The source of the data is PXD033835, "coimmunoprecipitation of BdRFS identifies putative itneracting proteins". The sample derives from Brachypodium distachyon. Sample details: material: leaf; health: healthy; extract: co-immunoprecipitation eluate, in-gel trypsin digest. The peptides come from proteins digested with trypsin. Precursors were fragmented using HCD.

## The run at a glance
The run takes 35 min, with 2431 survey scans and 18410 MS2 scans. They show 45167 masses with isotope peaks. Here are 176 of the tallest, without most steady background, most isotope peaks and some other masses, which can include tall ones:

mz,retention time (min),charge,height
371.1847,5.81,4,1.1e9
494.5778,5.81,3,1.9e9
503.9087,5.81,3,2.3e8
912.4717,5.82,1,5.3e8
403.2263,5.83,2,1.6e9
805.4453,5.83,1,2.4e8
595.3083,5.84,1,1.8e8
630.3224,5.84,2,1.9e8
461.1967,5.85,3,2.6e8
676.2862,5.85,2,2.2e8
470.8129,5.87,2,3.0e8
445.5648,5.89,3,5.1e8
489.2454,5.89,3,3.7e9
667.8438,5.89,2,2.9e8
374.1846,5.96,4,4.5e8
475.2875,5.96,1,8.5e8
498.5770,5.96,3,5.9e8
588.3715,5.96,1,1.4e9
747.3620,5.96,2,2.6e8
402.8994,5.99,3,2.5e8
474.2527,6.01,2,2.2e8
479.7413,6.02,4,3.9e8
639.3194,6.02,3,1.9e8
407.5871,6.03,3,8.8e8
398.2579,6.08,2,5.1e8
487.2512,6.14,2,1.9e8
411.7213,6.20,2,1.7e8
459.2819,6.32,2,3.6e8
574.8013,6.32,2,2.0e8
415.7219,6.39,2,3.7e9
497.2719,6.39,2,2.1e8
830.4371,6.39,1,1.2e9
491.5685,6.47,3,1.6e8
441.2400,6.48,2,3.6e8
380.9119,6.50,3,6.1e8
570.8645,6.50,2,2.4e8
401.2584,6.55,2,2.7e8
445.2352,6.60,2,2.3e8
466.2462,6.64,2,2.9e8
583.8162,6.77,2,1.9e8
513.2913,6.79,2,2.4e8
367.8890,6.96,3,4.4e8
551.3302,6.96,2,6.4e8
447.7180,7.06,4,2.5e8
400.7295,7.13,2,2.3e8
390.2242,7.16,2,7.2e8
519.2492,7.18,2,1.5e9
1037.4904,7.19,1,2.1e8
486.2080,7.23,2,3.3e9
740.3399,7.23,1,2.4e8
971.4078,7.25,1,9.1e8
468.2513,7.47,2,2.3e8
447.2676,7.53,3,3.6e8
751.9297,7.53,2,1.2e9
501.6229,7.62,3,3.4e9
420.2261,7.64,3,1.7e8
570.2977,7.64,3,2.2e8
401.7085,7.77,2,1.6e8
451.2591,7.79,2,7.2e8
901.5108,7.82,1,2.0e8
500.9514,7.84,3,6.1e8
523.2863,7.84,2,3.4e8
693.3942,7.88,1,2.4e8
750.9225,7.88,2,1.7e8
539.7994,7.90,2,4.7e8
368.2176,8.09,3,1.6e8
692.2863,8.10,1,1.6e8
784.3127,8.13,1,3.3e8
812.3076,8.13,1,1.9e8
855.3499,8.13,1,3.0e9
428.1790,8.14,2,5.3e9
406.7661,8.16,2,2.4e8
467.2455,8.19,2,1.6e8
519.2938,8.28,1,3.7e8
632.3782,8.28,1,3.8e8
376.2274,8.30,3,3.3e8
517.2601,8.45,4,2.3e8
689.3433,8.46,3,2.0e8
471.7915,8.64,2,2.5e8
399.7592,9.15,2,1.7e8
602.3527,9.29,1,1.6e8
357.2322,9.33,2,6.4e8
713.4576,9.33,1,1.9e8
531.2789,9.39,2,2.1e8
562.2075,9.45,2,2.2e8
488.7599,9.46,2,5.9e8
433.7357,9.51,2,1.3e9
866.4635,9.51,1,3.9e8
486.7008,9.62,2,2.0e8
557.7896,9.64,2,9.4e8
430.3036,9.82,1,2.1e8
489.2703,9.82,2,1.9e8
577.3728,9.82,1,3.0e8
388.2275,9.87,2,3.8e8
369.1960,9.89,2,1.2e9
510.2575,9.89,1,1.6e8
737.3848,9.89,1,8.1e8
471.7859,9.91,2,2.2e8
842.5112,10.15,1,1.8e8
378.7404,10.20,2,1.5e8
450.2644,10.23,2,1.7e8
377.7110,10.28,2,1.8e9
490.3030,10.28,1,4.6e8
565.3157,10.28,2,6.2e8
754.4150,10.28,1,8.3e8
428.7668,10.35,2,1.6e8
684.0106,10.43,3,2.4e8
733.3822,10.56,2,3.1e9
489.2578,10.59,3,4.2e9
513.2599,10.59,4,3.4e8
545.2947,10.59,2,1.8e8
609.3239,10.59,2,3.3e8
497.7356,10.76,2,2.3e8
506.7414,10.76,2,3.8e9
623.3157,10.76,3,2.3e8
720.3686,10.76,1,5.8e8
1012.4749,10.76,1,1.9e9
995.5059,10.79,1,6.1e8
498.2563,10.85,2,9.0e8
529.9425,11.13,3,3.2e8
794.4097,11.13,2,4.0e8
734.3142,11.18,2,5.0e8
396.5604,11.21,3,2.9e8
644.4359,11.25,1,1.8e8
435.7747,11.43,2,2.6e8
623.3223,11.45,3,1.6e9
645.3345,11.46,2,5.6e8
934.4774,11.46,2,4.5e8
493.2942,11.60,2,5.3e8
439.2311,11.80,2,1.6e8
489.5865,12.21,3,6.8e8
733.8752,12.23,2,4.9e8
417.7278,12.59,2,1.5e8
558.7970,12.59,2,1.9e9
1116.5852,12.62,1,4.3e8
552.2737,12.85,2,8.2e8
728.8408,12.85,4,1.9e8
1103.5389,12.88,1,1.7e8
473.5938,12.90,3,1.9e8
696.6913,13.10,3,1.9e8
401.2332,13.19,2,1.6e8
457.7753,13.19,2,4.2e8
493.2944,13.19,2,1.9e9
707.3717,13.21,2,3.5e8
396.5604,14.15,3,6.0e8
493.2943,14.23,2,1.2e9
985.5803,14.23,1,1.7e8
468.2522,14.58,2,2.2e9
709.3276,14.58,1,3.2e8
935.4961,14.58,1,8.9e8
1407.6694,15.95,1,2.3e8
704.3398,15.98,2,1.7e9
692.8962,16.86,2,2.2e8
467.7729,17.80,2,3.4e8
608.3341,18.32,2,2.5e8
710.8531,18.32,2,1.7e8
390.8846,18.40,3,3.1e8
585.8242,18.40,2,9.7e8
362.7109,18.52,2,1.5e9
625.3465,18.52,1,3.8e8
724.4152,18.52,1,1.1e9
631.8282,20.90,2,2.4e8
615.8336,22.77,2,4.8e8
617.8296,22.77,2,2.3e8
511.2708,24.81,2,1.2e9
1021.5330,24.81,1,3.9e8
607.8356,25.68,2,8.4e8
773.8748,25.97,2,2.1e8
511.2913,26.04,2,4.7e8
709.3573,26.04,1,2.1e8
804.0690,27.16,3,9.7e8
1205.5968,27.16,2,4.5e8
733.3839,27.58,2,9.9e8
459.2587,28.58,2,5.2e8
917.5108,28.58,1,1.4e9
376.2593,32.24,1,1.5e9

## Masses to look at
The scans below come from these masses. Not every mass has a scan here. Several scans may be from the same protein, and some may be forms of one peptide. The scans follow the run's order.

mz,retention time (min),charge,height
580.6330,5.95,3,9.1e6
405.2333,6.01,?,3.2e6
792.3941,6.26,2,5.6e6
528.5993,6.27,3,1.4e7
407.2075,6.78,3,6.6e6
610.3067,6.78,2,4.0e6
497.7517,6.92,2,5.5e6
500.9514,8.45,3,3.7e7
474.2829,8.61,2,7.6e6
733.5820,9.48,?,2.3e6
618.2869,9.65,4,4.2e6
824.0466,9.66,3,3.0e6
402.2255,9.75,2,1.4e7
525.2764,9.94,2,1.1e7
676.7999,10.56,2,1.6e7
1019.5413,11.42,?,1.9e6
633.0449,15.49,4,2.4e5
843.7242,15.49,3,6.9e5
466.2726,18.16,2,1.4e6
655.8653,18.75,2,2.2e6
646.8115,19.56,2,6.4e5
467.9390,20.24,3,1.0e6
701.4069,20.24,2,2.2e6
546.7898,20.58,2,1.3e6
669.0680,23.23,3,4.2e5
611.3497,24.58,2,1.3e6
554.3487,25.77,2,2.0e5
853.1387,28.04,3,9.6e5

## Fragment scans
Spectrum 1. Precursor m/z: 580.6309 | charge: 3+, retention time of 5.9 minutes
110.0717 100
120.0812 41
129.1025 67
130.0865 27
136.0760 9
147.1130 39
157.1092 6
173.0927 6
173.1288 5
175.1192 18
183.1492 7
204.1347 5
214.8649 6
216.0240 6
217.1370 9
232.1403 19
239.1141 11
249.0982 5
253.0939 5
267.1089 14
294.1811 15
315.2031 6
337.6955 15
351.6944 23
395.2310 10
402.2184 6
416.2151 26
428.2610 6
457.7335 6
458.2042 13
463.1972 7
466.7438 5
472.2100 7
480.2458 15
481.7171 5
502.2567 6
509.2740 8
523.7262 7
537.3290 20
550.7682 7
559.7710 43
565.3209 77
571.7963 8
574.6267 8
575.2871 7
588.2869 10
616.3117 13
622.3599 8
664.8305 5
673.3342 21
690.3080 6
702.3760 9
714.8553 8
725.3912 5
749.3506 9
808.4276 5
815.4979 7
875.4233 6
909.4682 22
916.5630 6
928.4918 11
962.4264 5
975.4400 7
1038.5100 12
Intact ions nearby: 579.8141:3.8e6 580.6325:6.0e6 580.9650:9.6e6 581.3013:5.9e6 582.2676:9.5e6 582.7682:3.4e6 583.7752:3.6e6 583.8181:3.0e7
Matched peaks: [(110.0717, "imm. H"), (120.0812, "imm. F"), (129.1025, "y1-H2O"), (130.0865, "y1-NH3"), (147.1130, "y1"), (173.0927, "internal TA"), (239.1141, "internal HE-CO"), (249.0982, "internal HE-H2O"), (267.1089, "internal HE"), (294.1811, "y2"), (351.6944, "b6++"), (395.2310, "y3"), (416.2151, "b7++"), (428.2610, "b4"), (457.7335, "b8-H2O++"), (466.7438, "b8++"), (502.2567, "b9++"), (509.2740, "y4"), (537.3290, "a5"), (550.7682, "b10-H2O++"), (559.7710, "b10++"), (565.3209, "b5"), (574.6267, "p-H2O+++"), (588.2869, "y10++"), (616.3117, "b11++"), (622.3599, "y5"), (664.8305, "b12-NH3++"), (673.3342, "b12++"), (702.3760, "b6"), (714.8553, "b13-H2O++"), (808.4276, "y7"), (909.4682, "y8"), (1038.5100, "y9")]
Rank 1: RLTGHHETADINTFK
Assignment confidence: secure, 99%
Alternatives: none found
From: Glutamine synthetase (LOC100824429, I1H7X9)

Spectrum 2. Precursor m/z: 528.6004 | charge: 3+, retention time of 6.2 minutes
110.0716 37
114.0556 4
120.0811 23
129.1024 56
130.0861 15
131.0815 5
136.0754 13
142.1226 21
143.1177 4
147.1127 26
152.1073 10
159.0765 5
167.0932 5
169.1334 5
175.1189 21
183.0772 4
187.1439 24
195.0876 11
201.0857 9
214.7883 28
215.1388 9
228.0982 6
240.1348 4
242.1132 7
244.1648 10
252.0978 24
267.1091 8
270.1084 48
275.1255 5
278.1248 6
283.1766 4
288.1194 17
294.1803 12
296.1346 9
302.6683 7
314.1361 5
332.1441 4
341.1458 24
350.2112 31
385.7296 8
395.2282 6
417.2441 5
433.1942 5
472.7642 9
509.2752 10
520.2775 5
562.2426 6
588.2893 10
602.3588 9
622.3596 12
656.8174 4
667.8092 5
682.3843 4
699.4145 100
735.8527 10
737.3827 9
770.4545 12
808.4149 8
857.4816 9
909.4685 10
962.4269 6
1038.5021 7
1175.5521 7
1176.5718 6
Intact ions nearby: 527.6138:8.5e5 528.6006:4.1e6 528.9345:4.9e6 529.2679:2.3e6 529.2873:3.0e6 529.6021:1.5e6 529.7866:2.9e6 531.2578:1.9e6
Compared with scan 1, this peptide measures about 156.09 Da lighter. Recurring here: that scan's y2, y3, y4, y5, y7, y8, y9 and y10++.
Matched peaks: [(110.0716, "imm. H"), (120.0811, "imm. F"), (129.1024, "y1-H2O"), (130.0861, "y1-NH3"), (147.1127, "y1"), (187.1439, "a2"), (215.1388, "b2"), (244.1648, "a3"), (270.1084, "internal TAD-H2O"), (278.1248, "internal TGH-H2O"), (288.1194, "internal TAD"), (294.1803, "y2"), (296.1346, "internal TGH"), (332.1441, "internal GHH"), (395.2282, "y3"), (433.1942, "internal TGHH"), (509.2752, "y4"), (588.2893, "y10++"), (622.3596, "y5"), (656.8174, "y11++"), (735.8527, "y13++"), (737.3827, "y6"), (808.4149, "y7"), (909.4685, "y8"), (962.4269, "b9"), (1038.5021, "y9"), (1175.5521, "y10")]
Rank 1: LTGHHETADINTFK
Assignment confidence: secure, 99%
Alternatives: none found
From: Glutamine synthetase (LOC100824429, I1H7X9)

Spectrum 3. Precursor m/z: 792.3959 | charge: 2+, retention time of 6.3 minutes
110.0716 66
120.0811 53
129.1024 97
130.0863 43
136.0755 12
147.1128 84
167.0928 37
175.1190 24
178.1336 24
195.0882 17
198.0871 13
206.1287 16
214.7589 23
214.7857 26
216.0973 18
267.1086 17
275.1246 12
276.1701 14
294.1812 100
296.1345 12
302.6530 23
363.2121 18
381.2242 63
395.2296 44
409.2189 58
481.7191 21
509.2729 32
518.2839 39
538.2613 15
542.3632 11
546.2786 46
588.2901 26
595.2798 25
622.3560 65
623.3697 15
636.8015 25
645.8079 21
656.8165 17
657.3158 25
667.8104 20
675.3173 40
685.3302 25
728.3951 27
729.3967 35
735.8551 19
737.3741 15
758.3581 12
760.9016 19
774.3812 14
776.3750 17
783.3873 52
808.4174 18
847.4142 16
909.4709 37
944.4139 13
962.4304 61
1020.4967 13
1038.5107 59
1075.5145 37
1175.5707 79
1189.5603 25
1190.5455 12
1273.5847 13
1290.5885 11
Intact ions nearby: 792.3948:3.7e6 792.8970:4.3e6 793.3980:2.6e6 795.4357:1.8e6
The same neutral mass as scan 2, in a different charge state and at about the same time. Shared peaks include that scan's y6, y7, y8, y9, y10, y10++, y11++ and y13++.
Matched peaks: [(110.0716, "imm. H"), (120.0811, "imm. F"), (129.1024, "y1-H2O"), (130.0863, "y1-NH3"), (147.1128, "y1"), (167.0928, "internal GH-CO"), (195.0882, "internal GH"), (198.0871, "internal NT-H2O"), (216.0973, "internal NT"), (267.1086, "internal HE"), (275.1246, "internal HH"), (276.1701, "y2-H2O"), (294.1812, "y2"), (296.1345, "internal TGH"), (381.2242, "a4"), (395.2296, "y3"), (409.2189, "b4"), (481.7191, "b9++"), (509.2729, "y4"), (518.2839, "a5"), (538.2613, "b10++"), (546.2786, "b5"), (588.2901, "y10++"), (595.2798, "b11++"), (622.3560, "y5"), (636.8015, "b12-H2O++"), (645.8079, "b12++"), (656.8165, "y11++"), (657.3158, "b6-H2O"), (675.3173, "b6"), (685.3302, "y12++"), (735.8551, "y13++"), (737.3741, "y6"), (758.3581, "b7-H2O"), (776.3750, "b7"), (783.3873, "p-H2O++"), (808.4174, "y7"), (847.4142, "b8"), (909.4709, "y8"), (944.4139, "b9-H2O"), (962.4304, "b9"), (1020.4967, "y9-H2O"), (1038.5107, "y9"), (1075.5145, "b10"), (1175.5707, "y10"), (1189.5603, "b11"), (1273.5847, "b12-NH3")]
Rank 1: LTGHHETADINTFK
Assignment confidence: secure, 99%
Alternatives: none found
From: Glutamine synthetase (LOC100824429, I1H7X9)

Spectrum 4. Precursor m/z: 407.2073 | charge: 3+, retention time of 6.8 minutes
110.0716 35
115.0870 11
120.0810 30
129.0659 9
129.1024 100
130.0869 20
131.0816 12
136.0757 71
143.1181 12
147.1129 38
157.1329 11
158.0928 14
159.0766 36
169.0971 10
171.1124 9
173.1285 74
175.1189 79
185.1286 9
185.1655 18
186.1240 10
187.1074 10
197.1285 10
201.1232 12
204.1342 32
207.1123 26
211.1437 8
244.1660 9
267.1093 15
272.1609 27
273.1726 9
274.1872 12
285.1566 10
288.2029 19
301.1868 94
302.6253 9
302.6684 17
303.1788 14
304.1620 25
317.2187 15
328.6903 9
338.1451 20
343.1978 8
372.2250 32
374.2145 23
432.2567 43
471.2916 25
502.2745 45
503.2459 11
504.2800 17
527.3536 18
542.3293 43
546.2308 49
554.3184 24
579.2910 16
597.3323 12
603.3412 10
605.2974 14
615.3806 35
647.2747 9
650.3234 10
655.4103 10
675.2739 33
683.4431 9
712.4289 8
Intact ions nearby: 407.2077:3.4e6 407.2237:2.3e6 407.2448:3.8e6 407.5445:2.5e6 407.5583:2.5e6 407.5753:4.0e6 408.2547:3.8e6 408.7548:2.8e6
Matched peaks: [(136.0757, "imm. Y"), (158.0928, "y1-NH3"), (175.1189, "y1"), (273.1726, "y4++"), (304.1620, "y2"), (328.6903, "y5-H2O++"), (432.2567, "y3"), (546.2308, "b4"), (647.2747, "a5"), (675.2739, "b5")]
Rank 1: [-17.0265]-QRYDELKER
Assignment confidence: secure, 98%
Alternatives: none found
From: Shikimate kinase (LOC100828792, I1HC64)
Probably mixed in: TGLAVAPGK, charge 2, m/z 407.24; its peaks: y1 147.1129, b2 159.0766, y2 204.1342, b3 272.1609, y3 301.1868, b4 343.1978, y4 372.2250, y5 471.2916, y6 542.3293, y7 655.4103

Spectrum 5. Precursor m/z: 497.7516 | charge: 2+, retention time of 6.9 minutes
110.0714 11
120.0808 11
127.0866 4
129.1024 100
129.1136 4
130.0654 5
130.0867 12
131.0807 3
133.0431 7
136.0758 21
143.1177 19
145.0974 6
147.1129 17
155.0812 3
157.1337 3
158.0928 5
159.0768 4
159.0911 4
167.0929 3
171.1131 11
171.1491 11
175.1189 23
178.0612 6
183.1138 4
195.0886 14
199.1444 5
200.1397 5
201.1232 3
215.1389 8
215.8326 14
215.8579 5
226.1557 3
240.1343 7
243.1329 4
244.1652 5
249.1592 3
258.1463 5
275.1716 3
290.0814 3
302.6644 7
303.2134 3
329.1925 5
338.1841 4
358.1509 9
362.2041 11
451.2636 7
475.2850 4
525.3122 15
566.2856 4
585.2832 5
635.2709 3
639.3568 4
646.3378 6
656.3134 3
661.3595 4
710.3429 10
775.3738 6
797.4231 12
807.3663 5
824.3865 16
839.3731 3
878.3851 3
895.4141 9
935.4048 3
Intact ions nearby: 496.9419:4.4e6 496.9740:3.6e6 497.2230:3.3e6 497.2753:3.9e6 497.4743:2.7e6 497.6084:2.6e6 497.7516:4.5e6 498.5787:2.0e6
Matched peaks: [(129.1136, "imm. R"), (136.0758, "imm. Y"), (143.1177, "a2"), (158.0928, "y1-NH3"), (171.1131, "b2"), (175.1189, "y1"), (338.1841, "y2"), (451.2636, "y3"), (566.2856, "y4"), (710.3429, "y6"), (807.3663, "y7-NH3"), (824.3865, "y7"), (878.3851, "y8-NH3"), (895.4141, "y8")]
Rank 1: VANGSDLYR
Assignment confidence: secure, 99%
Alternatives: none found
From: PDZ domain-containing protein (LOC100824173, I1HG88)

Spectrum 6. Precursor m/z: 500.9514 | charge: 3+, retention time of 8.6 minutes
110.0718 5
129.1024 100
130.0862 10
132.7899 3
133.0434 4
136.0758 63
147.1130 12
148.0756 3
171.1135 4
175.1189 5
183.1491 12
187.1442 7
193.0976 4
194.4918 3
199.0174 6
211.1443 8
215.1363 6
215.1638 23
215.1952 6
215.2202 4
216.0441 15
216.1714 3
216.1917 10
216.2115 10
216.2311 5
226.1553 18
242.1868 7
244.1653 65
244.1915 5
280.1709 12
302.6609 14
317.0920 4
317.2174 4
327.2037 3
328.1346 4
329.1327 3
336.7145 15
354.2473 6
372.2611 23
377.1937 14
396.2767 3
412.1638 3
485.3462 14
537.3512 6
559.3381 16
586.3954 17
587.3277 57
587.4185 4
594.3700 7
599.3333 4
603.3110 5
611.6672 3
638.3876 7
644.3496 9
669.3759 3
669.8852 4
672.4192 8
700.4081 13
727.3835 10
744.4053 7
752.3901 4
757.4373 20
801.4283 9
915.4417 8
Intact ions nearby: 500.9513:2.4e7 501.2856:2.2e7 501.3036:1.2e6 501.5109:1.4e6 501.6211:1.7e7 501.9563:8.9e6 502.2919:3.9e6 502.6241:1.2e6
Matched peaks: -
Rank 1: none found

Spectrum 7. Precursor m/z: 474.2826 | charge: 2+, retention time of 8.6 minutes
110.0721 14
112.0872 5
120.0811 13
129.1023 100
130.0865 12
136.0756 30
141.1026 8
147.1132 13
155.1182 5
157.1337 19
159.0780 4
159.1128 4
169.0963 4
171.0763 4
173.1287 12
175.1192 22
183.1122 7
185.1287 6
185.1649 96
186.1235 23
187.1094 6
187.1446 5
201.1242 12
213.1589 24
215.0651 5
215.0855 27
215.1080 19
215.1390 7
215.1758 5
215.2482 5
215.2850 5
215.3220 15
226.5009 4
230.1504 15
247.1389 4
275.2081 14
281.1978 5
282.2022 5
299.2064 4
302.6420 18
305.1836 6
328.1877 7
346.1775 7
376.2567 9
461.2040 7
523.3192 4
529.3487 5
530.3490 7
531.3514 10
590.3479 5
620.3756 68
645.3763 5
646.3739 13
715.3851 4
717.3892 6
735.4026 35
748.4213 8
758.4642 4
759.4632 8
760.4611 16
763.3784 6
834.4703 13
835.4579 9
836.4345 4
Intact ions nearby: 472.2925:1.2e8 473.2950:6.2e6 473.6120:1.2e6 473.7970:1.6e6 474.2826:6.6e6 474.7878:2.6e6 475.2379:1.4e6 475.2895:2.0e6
Matched peaks: [(120.0811, "imm. F"), (129.1023, "y1-H2O"), (130.0865, "y1-NH3"), (147.1132, "y1"), (185.1649, "a2"), (213.1589, "b2"), (275.2081, "y2"), (328.1877, "b3"), (346.1775, "internal PFT"), (376.2567, "y3"), (461.2040, "internal DPFT"), (523.3192, "y4"), (620.3756, "y5"), (717.3892, "y6-H2O"), (735.4026, "y6"), (834.4703, "y7")]
Rank 1: IVDPFTKK
Assignment confidence: secure, 99%
Alternatives: none found
From: Small ribosomal subunit protein eS1 (LOC100826559, I1HW94)

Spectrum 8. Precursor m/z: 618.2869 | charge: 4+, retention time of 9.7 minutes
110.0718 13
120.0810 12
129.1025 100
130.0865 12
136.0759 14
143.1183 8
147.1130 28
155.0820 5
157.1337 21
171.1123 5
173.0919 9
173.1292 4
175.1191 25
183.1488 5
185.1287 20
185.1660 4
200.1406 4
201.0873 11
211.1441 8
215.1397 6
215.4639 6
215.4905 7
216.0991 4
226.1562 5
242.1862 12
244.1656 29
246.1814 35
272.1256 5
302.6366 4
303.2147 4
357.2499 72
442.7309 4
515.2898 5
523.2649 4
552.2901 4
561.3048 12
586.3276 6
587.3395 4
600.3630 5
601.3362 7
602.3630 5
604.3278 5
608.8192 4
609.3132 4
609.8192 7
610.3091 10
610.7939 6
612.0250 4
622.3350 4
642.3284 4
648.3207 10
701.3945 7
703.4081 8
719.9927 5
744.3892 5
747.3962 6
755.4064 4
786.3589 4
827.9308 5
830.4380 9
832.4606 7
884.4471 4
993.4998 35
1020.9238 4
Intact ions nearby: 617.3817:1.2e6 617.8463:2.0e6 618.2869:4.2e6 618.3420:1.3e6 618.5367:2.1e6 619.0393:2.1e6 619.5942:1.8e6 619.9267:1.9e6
Matched peaks: [(110.0718, "imm. H"), (129.1025, "y1-H2O"), (130.0865, "y1-NH3"), (147.1130, "y1"), (157.1337, "a2"), (185.1287, "b2"), (246.1814, "y2"), (272.1256, "internal AEA"), (442.7309, "y8++"), (648.3207, "y6"), (747.3962, "y7"), (786.3589, "y23+++"), (884.4471, "y8")]
Rank 1: IAEAEDAKEDDAGAAEHVGTEDVK
Assignment confidence: probable, 90%
Alternatives: none found
From: DEK-C domain-containing protein (BRADI_1g15140v3, I1GQG1)

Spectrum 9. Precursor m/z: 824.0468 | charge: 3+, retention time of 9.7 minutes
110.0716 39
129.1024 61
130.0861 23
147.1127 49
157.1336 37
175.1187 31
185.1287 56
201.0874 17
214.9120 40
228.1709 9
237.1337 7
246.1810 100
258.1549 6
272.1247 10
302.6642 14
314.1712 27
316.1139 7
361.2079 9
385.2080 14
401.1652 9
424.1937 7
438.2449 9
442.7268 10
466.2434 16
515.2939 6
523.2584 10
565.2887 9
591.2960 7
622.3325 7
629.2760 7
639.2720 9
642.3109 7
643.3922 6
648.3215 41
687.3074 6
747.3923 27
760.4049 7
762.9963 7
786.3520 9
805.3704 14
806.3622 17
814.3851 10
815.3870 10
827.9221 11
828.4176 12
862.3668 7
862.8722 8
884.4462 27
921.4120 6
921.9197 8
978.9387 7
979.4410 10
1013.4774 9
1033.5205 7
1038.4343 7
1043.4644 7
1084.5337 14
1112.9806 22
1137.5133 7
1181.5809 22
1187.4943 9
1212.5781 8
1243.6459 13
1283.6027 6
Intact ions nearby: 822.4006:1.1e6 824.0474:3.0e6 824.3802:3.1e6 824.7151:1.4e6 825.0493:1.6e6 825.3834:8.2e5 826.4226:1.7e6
The same neutral mass as scan 8, at another charge and at about the same time. Recurring here: that scan's b2, y1, y2, y6, y7, y8, y8++ and y23+++.
Matched peaks: [(110.0716, "imm. H"), (129.1024, "y1-H2O"), (130.0861, "y1-NH3"), (147.1127, "y1"), (157.1336, "a2"), (185.1287, "b2"), (201.0874, "internal AE"), (228.1709, "y2-H2O"), (237.1337, "internal HV"), (246.1810, "y2"), (272.1247, "internal AEA"), (314.1712, "b3"), (316.1139, "internal AED"), (361.2079, "y3"), (385.2080, "b4"), (401.1652, "internal AEAE"), (442.7268, "y8++"), (591.2960, "y5"), (629.2760, "b6"), (642.3109, "y13++"), (648.3215, "y6"), (747.3923, "y7"), (786.3520, "y23+++"), (828.4176, "b8"), (862.3668, "b17++"), (862.8722, "b17++ iso1"), (884.4462, "y8"), (921.4120, "y18++"), (921.9197, "y18++ iso1"), (978.9387, "y19++"), (979.4410, "y19++ iso1"), (1013.4774, "y9"), (1043.4644, "y20++"), (1084.5337, "y10"), (1112.9806, "b22++"), (1187.4943, "b11"), (1212.5781, "y12"), (1283.6027, "y13")]
Rank 1: IAEAEDAKEDDAGAAEHVGTEDVK
Assignment confidence: secure, 99%
Alternatives: none found
From: DEK-C domain-containing protein (BRADI_1g15140v3, I1GQG1)

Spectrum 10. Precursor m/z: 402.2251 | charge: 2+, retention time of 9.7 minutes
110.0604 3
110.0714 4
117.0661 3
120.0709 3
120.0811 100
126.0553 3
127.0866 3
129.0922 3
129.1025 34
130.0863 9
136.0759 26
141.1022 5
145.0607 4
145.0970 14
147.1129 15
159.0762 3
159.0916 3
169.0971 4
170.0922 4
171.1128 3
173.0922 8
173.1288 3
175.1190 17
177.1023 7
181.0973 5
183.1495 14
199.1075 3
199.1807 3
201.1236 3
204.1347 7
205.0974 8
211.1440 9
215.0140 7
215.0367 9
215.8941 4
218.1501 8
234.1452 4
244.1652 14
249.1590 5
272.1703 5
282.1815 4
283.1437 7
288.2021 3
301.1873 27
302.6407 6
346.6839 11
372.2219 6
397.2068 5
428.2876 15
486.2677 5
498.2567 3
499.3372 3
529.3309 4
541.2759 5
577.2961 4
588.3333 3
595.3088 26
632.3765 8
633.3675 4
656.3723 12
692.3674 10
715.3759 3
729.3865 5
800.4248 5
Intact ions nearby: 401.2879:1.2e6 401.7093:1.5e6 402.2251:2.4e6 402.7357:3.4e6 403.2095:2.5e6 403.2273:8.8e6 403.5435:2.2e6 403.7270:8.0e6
Matched peaks: [(120.0811, "imm. F"), (129.1025, "y1-H2O"), (130.0863, "y1-NH3"), (147.1129, "y1"), (177.1023, "a2"), (204.1347, "y2"), (205.0974, "b2"), (301.1873, "y3"), (372.2219, "y4"), (486.2677, "y5"), (656.3723, "y7")]
Rank 1: FGLNAPGK
Assignment confidence: secure, 99%
Alternatives: none found
From: cinnamyl-alcohol dehydrogenase (LOC100828033, I1IPY8)

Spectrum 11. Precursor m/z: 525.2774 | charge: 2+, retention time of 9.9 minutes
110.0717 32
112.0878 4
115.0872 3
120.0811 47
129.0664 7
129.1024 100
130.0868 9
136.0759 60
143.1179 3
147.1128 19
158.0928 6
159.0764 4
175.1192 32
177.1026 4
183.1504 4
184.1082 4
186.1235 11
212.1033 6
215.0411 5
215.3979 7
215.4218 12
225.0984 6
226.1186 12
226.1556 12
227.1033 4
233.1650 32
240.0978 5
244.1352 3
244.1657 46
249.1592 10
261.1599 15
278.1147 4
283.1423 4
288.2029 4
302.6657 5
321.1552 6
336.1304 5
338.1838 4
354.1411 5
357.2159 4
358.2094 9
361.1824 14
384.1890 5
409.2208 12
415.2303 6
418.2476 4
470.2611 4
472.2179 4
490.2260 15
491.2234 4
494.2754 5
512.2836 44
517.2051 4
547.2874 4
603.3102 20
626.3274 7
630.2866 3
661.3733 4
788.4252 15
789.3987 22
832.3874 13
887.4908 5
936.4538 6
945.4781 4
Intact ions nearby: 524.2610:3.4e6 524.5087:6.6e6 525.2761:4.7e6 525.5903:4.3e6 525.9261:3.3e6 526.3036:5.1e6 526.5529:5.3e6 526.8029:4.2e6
Matched peaks: [(120.0811, "imm. F"), (129.1024, "y1-H2O"), (130.0868, "y1-NH3"), (136.0759, "imm. Y"), (147.1128, "y1"), (233.1650, "a2"), (261.1599, "b2"), (358.2094, "y3"), (415.2303, "y4"), (512.2836, "y5"), (626.3274, "y6"), (789.3987, "b7"), (936.4538, "y8")]
Rank 1: IFYNPGPNK
Assignment confidence: secure, 99%
Alternatives: none found
From: PIFI-like Ig-like domain-containing protein (LOC100845363, I1GQJ4)

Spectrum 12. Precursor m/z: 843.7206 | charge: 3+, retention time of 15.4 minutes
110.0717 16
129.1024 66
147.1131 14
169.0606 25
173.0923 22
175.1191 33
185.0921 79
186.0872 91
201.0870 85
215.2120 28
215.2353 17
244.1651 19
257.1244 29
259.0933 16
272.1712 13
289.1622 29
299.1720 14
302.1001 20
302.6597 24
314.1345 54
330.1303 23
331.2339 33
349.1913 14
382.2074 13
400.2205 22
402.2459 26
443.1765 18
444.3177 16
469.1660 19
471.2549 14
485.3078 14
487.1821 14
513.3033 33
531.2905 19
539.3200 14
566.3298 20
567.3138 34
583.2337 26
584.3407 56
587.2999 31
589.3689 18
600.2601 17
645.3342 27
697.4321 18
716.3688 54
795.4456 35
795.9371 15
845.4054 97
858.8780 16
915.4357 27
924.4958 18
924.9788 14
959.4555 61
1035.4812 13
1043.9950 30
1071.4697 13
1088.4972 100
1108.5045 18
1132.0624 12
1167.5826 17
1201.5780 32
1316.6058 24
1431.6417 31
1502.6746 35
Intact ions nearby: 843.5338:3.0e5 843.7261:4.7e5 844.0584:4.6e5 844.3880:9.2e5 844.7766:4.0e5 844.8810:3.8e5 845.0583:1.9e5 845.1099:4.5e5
Matched peaks: [(110.0717, "imm. H"), (129.1024, "y1-H2O"), (147.1131, "y1"), (185.0921, "b2"), (314.1345, "b3"), (330.1303, "internal AEE"), (349.1913, "y3"), (443.1765, "b4"), (583.2337, "b6-H2O"), (587.2999, "y5"), (858.8780, "y14++"), (915.4357, "y15++"), (1035.4812, "y18-NH3++"), (1043.9950, "y18++"), (1088.4972, "y9-H2O"), (1108.5045, "y19++")]
Rank 1: [+42.0106]-AAEEGTVIAC[+57.0215]HNKQEFDTHMAK
Assignment confidence: probable, 90%
Alternatives: none found
From: Thioredoxin (LOC100825640, I1H2Z2)

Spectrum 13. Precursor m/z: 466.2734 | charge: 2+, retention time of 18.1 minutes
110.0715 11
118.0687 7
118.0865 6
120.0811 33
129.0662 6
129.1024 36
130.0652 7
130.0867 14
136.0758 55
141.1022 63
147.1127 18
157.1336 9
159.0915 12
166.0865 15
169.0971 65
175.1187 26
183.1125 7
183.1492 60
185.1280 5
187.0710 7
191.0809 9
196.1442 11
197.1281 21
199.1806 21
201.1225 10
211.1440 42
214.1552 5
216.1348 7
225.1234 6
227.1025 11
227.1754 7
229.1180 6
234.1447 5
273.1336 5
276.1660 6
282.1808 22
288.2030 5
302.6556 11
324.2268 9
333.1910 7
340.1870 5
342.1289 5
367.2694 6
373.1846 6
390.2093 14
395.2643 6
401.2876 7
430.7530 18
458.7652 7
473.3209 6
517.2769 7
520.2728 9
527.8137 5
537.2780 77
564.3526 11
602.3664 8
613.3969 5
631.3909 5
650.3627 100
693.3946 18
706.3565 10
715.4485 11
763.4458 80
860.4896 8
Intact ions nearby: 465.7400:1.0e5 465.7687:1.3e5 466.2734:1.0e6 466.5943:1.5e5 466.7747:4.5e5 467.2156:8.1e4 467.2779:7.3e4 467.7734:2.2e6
Matched peaks: [(120.0811, "imm. F"), (141.1022, "a2"), (169.0971, "b2"), (175.1187, "y1"), (183.1492, "internal PL-CO"), (199.1806, "internal LL-CO"), (211.1440, "internal PL"), (227.1754, "internal LL"), (276.1660, "y2"), (282.1808, "b3"), (324.2268, "internal PLL"), (367.2694, "a4"), (373.1846, "y3-NH3"), (390.2093, "y3"), (395.2643, "b4"), (430.7530, "y7++"), (537.2780, "y4"), (650.3627, "y5"), (763.4458, "y6")]
Rank 1: APLLFNTR
Assignment confidence: secure, 99%
Alternatives: none found
From: Small ribosomal subunit protein eS1 (LOC100826559, I1HW94)

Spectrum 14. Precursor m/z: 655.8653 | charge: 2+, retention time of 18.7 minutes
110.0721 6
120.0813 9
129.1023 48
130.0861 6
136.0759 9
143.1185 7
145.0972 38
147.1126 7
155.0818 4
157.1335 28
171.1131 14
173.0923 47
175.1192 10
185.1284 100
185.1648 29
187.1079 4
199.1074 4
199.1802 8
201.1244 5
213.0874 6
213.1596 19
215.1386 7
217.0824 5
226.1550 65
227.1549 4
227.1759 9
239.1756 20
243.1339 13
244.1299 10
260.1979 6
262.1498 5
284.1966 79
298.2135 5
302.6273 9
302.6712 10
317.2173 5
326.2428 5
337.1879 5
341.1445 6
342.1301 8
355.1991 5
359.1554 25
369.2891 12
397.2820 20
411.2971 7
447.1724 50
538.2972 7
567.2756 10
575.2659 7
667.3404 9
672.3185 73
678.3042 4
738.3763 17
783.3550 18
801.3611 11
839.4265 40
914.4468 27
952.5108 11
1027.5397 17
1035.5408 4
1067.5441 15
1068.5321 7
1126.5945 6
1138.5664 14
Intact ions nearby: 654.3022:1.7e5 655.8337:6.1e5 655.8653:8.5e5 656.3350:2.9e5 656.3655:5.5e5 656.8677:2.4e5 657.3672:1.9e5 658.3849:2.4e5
Matched peaks: [(143.1185, "internal AV-CO"), (157.1335, "a2"), (171.1131, "internal AV"), (185.1284, "b2"), (185.1648, "internal VI-CO"), (199.1802, "internal IL-CO"), (213.0874, "internal PD"), (213.1596, "internal VI"), (215.1386, "internal LE-CO"), (217.0824, "y2-H2O"), (226.1550, "internal PK"), (227.1759, "internal IL"), (243.1339, "internal LE"), (284.1966, "b3"), (326.2428, "internal VIL"), (337.1879, "internal EPK-H2O"), (342.1301, "internal PDE"), (355.1991, "internal EPK"), (397.2820, "b4"), (447.1724, "y4"), (567.2756, "internal PKPDE"), (575.2659, "y5"), (672.3185, "y6"), (783.3550, "y7-H2O"), (801.3611, "y7"), (914.4468, "y8"), (1027.5397, "y9"), (1126.5945, "y10")]
Rank 1: IAVILEPKPDES
Assignment confidence: secure, 99%
Alternatives: none found
From: PDZ domain-containing protein (LOC100824173, I1HG88)
Probably mixed in: TAADITAEYLSR, charge 2, m/z 655.83; its peaks: b2 173.0923, y1 175.1192, b3 244.1299, y2 262.1498, b4 359.1554, y4 538.2972, y5 667.3404, y6 738.3763, y7 839.4265, y8 952.5108, y10 1138.5664

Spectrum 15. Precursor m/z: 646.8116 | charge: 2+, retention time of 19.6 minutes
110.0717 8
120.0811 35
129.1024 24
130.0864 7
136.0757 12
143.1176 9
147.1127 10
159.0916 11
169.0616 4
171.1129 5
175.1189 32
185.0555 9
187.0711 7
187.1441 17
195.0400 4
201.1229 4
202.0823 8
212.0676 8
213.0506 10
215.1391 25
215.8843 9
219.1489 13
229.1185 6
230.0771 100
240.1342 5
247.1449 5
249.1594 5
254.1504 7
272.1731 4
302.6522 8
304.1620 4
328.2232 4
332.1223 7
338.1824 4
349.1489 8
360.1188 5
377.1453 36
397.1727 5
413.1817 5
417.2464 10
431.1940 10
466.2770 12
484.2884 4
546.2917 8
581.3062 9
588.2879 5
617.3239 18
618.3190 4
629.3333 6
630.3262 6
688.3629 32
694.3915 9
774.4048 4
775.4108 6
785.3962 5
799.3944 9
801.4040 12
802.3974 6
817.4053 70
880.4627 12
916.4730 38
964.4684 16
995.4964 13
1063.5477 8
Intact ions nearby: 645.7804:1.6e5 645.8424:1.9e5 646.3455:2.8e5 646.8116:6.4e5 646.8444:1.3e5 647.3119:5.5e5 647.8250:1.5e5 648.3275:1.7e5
Matched peaks: [(120.0811, "imm. F"), (175.1189, "y1"), (201.1229, "internal VE-CO"), (202.0823, "a2"), (212.0676, "b2-H2O"), (213.0506, "b2-NH3"), (219.1489, "internal FV-CO"), (229.1185, "internal VE"), (230.0771, "b2"), (247.1449, "internal FV"), (304.1620, "y2"), (349.1489, "a3"), (360.1188, "b3-NH3"), (377.1453, "b3"), (417.2464, "y3"), (546.2917, "y4"), (617.3239, "y5"), (688.3629, "y6"), (799.3944, "y7-H2O"), (817.4053, "y7"), (916.4730, "y8"), (1063.5477, "y9")]
Rank 1: N[+0.9840]NFVEAAELER
Assignment confidence: favoured, 75%
Alternatives: NN[+0.9840]FVEAAELER (outside chance, 25%)
From: Malvidin galactosylase UGT88C3 (LOC100833361, I1GU59)

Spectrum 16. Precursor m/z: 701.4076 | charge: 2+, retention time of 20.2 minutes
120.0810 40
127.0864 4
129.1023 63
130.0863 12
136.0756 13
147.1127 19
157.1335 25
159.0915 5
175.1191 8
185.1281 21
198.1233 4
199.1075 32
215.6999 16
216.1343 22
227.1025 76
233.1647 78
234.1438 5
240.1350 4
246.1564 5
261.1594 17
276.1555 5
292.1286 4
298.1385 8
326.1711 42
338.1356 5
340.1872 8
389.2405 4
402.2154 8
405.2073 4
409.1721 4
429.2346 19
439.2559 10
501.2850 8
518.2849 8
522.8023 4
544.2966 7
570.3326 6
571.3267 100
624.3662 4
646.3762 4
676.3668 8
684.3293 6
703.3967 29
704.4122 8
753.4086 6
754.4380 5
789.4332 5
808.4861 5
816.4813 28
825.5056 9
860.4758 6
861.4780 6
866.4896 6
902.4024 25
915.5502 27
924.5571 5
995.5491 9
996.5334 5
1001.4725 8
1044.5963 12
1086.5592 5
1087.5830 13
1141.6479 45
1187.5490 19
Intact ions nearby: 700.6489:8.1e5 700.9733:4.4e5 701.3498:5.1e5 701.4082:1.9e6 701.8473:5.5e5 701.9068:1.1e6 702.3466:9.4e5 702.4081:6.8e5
Matched peaks: [(120.0810, "imm. F"), (129.1023, "y1-H2O"), (130.0863, "y1-NH3"), (147.1127, "y1"), (199.1075, "internal PE-CO"), (227.1025, "internal PE"), (233.1647, "a2"), (261.1594, "b2"), (276.1555, "y2"), (326.1711, "internal PEV"), (340.1872, "internal IPE"), (389.2405, "y3"), (439.2559, "internal IPEV"), (518.2849, "y4"), (522.8023, "y9++"), (571.3267, "y10++"), (646.3762, "y5"), (703.3967, "y6"), (816.4813, "y7"), (915.5502, "y8"), (995.5491, "b9-H2O"), (996.5334, "b9-NH3"), (1044.5963, "y9"), (1141.6479, "y10")]
Rank 1: FIPEVIGKEIEK
Assignment confidence: secure, 99%
Alternatives: none found
From: Small ribosomal subunit protein eS1 (LOC100826559, I1HW94)

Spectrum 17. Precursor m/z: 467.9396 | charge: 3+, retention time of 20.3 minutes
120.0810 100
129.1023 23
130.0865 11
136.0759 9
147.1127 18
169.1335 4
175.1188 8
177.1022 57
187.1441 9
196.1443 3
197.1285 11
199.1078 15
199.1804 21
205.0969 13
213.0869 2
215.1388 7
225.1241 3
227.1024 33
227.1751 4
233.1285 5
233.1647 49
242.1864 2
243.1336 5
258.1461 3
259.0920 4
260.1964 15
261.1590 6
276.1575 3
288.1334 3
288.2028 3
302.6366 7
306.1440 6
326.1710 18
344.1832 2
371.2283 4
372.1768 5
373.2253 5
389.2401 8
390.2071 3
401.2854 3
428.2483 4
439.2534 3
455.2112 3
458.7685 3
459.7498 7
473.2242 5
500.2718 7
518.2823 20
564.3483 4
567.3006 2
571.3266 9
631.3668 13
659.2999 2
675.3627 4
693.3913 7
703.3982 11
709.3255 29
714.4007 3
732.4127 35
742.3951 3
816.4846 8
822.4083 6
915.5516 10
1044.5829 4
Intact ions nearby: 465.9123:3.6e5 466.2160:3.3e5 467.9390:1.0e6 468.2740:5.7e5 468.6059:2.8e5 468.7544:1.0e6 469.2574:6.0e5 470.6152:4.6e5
The same neutral mass as scan 16, in a different charge state and at about the same time. Recurring here: scan 16's y1, y2, y3, y4, y6, y7, y8 and y10++.
Matched peaks: [(120.0810, "imm. F"), (129.1023, "y1-H2O"), (130.0865, "y1-NH3"), (147.1127, "y1"), (233.1647, "a2"), (258.1461, "y2-H2O"), (261.1590, "b2"), (276.1575, "y2"), (326.1710, "internal PEV"), (371.2283, "y3-H2O"), (372.1768, "internal EIE"), (389.2401, "y3"), (428.2483, "internal IGKE"), (439.2534, "internal IPEV"), (500.2718, "y4-H2O"), (518.2823, "y4"), (571.3266, "y10++"), (703.3982, "y6"), (816.4846, "y7"), (915.5516, "y8")]
Rank 1: FIPEVIGKEIEK
Assignment confidence: secure, 99%
Alternatives: none found
From: Small ribosomal subunit protein eS1 (LOC100826559, I1HW94)

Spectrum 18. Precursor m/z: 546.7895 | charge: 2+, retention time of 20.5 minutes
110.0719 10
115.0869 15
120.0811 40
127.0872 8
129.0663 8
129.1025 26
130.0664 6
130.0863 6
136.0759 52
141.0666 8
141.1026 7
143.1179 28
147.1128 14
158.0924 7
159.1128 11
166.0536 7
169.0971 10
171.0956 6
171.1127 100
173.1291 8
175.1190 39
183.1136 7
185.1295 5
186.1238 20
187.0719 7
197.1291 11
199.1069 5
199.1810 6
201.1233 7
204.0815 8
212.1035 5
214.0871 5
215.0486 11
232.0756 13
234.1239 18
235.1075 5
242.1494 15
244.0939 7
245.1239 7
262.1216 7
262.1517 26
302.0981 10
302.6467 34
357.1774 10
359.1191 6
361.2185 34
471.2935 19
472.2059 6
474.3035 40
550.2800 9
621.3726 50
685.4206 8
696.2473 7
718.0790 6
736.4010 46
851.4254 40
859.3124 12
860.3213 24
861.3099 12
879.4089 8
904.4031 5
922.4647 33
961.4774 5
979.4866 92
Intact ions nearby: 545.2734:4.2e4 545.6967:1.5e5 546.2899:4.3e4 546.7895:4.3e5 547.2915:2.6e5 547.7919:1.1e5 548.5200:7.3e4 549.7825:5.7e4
Matched peaks: [(120.0811, "imm. F"), (129.0663, "internal GA"), (143.1179, "a2"), (158.0924, "y1-NH3"), (171.1127, "b2"), (175.1190, "y1"), (187.0719, "internal AD"), (242.1494, "b3"), (244.0939, "internal GAD"), (245.1239, "y2-NH3"), (262.1517, "y2"), (302.0981, "internal ADD"), (357.1774, "b4"), (359.1191, "internal GADD"), (361.2185, "y3"), (472.2059, "b5"), (474.3035, "y4"), (621.3726, "y5"), (736.4010, "y6"), (851.4254, "y7"), (922.4647, "y8"), (961.4774, "y9-H2O"), (979.4866, "y9")]
Rank 1: LGADDFLVSR
Assignment confidence: secure, 99%
Alternatives: none found
From: cinnamyl-alcohol dehydrogenase (LOC100828033, I1IPY8)

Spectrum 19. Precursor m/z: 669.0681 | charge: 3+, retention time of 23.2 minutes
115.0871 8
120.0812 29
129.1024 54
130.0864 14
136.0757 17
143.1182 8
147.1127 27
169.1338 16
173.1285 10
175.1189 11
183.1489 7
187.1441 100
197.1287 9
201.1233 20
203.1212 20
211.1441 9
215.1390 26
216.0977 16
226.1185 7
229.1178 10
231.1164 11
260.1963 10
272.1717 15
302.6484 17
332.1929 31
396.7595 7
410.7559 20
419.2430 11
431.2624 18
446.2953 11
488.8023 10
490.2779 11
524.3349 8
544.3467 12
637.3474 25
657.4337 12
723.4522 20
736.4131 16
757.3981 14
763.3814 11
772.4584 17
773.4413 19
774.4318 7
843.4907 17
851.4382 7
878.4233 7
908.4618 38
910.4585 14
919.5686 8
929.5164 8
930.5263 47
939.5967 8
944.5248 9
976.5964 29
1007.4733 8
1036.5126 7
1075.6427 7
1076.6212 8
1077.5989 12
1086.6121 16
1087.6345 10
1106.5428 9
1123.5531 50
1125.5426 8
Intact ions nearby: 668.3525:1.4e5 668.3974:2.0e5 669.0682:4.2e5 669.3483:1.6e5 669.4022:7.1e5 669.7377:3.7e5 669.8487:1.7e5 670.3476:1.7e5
Matched peaks: [(129.1024, "y1-H2O"), (130.0864, "y1-NH3"), (147.1127, "y1"), (226.1185, "b2-H2O"), (332.1929, "y3"), (410.7559, "b7++"), (431.2624, "y4"), (488.8023, "b9++"), (544.3467, "y5"), (657.4337, "y6"), (723.4522, "b6"), (772.4584, "y7"), (843.4907, "y8"), (919.5686, "b8"), (930.5263, "y9"), (976.5964, "b9"), (1086.6121, "y11")]
Rank 1: DKLRPLPVGVSADLLVGQK
Assignment confidence: secure, 99%
Alternatives: none found
From: PDZ domain-containing protein (LOC100824173, I1HG88)

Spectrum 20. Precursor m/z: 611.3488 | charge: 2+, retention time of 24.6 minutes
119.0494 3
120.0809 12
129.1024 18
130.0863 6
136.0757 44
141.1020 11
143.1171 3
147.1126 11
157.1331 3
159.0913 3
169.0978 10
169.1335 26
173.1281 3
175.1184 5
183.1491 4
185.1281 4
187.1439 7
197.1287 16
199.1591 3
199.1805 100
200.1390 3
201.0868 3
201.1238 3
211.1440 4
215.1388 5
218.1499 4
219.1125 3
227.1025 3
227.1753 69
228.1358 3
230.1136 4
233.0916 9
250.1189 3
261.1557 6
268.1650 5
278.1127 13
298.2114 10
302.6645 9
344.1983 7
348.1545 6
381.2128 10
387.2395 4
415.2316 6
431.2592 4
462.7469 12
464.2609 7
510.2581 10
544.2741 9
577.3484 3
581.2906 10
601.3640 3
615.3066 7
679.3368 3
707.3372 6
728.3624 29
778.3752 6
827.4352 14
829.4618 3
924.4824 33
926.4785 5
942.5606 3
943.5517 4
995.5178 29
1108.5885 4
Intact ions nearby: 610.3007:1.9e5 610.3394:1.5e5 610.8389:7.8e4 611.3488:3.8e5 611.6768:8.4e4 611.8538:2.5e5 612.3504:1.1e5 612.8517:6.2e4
Matched peaks: [(120.0809, "imm. F"), (129.1024, "y1-H2O"), (130.0863, "y1-NH3"), (136.0757, "imm. Y"), (141.1020, "internal AP-CO"), (147.1126, "y1"), (157.1331, "internal IA-CO"), (169.0978, "internal AP"), (169.1335, "internal PV-CO"), (185.1281, "internal IA"), (197.1287, "internal PV"), (199.1805, "a2"), (200.1390, "y2-H2O"), (201.0868, "internal AE"), (201.1238, "y2-NH3"), (218.1499, "y2"), (219.1125, "internal FA"), (227.1753, "b2"), (268.1650, "internal APV"), (298.2114, "b3"), (344.1983, "internal PVF"), (348.1545, "internal FAE"), (381.2128, "y3"), (415.2316, "internal APVF"), (462.7469, "y8++"), (510.2581, "y4"), (544.2741, "internal PVFAE"), (581.2906, "y5"), (707.3372, "internal PVFAEY"), (728.3624, "y6"), (827.4352, "y7"), (924.4824, "y8"), (995.5178, "y9")]
Rank 1: IIAPVFAEYAK
Assignment confidence: secure, 99%
Alternatives: none found
From: Thioredoxin (LOC100825640, I1H2Z2)

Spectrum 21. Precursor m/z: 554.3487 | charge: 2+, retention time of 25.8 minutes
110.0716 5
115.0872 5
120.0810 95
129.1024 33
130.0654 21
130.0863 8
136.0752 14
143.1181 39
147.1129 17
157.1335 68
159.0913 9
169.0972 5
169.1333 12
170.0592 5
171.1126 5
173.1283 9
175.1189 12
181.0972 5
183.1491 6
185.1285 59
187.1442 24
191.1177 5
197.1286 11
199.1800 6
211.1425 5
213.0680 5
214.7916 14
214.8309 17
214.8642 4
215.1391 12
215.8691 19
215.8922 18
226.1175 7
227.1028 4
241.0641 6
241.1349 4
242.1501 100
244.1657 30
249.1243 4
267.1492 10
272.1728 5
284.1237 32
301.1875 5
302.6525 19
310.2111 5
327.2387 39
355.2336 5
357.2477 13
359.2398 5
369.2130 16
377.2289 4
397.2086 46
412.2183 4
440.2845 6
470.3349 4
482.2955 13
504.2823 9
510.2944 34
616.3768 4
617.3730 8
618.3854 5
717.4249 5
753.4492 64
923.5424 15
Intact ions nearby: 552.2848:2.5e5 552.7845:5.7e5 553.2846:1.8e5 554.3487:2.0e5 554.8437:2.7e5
Matched peaks: [(129.1024, "y1-H2O"), (130.0863, "y1-NH3"), (147.1129, "y1"), (157.1335, "a2"), (185.1285, "b2"), (242.1501, "b3"), (244.1657, "y2"), (284.1237, "internal PAD"), (327.2387, "a4"), (355.2336, "b4"), (357.2477, "y3"), (377.2289, "y7++"), (397.2086, "internal IPAD"), (470.3349, "y4"), (510.2944, "internal PADIL"), (753.4492, "y7")]
Rank 1: ALGIPADILPK
Assignment confidence: probable, 90%
Alternatives: none found
From: glycerol kinase (LOC100831505, I1J2K5)

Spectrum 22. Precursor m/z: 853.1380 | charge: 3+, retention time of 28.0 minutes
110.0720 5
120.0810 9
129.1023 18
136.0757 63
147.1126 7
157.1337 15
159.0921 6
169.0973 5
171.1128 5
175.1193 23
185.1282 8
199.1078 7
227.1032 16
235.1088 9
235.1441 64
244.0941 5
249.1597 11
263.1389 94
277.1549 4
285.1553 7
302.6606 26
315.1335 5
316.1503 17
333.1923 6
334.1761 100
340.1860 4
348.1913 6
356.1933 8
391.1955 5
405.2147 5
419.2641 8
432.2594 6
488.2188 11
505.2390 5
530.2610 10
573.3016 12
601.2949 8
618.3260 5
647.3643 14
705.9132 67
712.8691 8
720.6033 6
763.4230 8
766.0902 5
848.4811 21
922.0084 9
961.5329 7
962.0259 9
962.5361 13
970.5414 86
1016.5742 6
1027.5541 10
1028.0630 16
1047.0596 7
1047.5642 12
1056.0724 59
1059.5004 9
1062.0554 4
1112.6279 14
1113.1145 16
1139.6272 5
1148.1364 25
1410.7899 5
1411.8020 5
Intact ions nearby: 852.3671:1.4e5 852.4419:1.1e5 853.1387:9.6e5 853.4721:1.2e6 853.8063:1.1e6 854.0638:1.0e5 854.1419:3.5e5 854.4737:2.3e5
Matched peaks: [(110.0720, "imm. H"), (120.0810, "imm. F"), (136.0757, "imm. Y"), (157.1337, "internal AI-CO"), (171.1128, "internal IG"), (175.1193, "y1"), (185.1282, "internal AI"), (235.1088, "internal YA"), (235.1441, "a2"), (263.1389, "b2"), (285.1553, "internal IGN"), (334.1761, "b3"), (348.1913, "internal YAI"), (356.1933, "internal AIGN"), (405.2147, "internal YAIG"), (530.2610, "internal PFGLD"), (601.2949, "b6-NH3"), (618.3260, "b6"), (705.9132, "y13++"), (763.4230, "y14++"), (848.4811, "y16++"), (922.0084, "y17++"), (961.5329, "y18-H2O++"), (962.0259, "y18-NH3++"), (962.5361, "y18-NH3++ iso1"), (970.5414, "y18++"), (1027.5541, "y19++"), (1028.0630, "y19++ iso1"), (1047.0596, "y20-H2O++"), (1047.5642, "y20-NH3++"), (1056.0724, "y20++"), (1139.6272, "y22-NH3++"), (1148.1364, "y22++")]
Rank 1: VYAIGNPFGLDHTLTTGVISGLRR
Assignment confidence: probable, 90%
Alternatives: none found
From: PDZ domain-containing protein (LOC100824173, I1HG88)

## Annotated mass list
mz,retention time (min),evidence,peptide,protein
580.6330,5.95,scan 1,RLTGHHETADINTFK,Glutamine synthetase (I1H7X9)
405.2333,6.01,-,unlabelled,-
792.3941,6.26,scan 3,LTGHHETADINTFK,Glutamine synthetase (I1H7X9)
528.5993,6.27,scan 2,LTGHHETADINTFK,Glutamine synthetase (I1H7X9)
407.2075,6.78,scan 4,[-17.0265]-QRYDELKER,Shikimate kinase (I1HC64)
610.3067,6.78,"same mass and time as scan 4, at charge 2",[-17.0265]-QRYDELKER,Shikimate kinase (I1HC64)
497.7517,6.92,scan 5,VANGSDLYR,PDZ domain-containing protein (I1HG88)
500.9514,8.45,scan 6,unlabelled,-
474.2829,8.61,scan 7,IVDPFTKK,Small ribosomal subunit protein eS1 (I1HW94)
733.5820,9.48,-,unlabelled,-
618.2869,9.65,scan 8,IAEAEDAKEDDAGAAEHVGTEDVK,DEK-C domain-containing protein (I1GQG1)
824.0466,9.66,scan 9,IAEAEDAKEDDAGAAEHVGTEDVK,DEK-C domain-containing protein (I1GQG1)
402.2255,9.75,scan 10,FGLNAPGK,cinnamyl-alcohol dehydrogenase (I1IPY8)
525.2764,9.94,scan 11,IFYNPGPNK,PIFI-like Ig-like domain-containing protein (I1GQJ4)
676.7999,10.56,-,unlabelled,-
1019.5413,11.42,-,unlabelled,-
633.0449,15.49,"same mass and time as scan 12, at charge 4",[+42.0106]-AAEEGTVIAC[+57.0215]HNKQEFDTHMAK,Thioredoxin (I1H2Z2)
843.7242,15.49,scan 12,[+42.0106]-AAEEGTVIAC[+57.0215]HNKQEFDTHMAK,Thioredoxin (I1H2Z2)
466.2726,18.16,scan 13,APLLFNTR,Small ribosomal subunit protein eS1 (I1HW94)
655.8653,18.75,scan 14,IAVILEPKPDES,PDZ domain-containing protein (I1HG88)
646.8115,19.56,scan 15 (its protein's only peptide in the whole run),N[+0.9840]NFVEAAELER (site uncertain),Malvidin galactosylase UGT88C3 (I1GU59) (rests on one peptide)
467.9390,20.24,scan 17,FIPEVIGKEIEK,Small ribosomal subunit protein eS1 (I1HW94)
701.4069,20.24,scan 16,FIPEVIGKEIEK,Small ribosomal subunit protein eS1 (I1HW94)
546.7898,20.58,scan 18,LGADDFLVSR,cinnamyl-alcohol dehydrogenase (I1IPY8)
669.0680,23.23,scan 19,DKLRPLPVGVSADLLVGQK,PDZ domain-containing protein (I1HG88)
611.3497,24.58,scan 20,IIAPVFAEYAK,Thioredoxin (I1H2Z2)
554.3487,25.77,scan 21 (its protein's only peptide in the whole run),ALGIPADILPK,glycerol kinase (I1J2K5) (rests on one peptide)
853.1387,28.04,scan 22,VYAIGNPFGLDHTLTTGVISGLRR,PDZ domain-containing protein (I1HG88)

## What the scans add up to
- Scans 1, 2 and 3: 2 peptides of Glutamine synthetase (LOC100824429, I1H7X9). These scans cover residues 291-305 of its 354 residues.
- Scans 5, 14, 19 and 22: 4 peptides of PDZ domain-containing protein (LOC100824173, I1HG88). These scans cover residues 211-253, 393-401 and 425-436 of its 436 residues.
- Scans 7, 13, 16 and 17: 3 peptides of Small ribosomal subunit protein eS1 (LOC100826559, I1HW94). These scans cover residues 20-27, 34-41 and 188-199 of its 265 residues.
- Scans 10 and 18: 2 peptides of cinnamyl-alcohol dehydrogenase (LOC100828033, I1IPY8). These scans cover residues 238-245 and 287-296 of its 421 residues.
- Scans 12 and 20: 2 peptides of Thioredoxin (LOC100825640, I1H2Z2). These scans cover residues 2-23 and 45-55 of its 118 residues.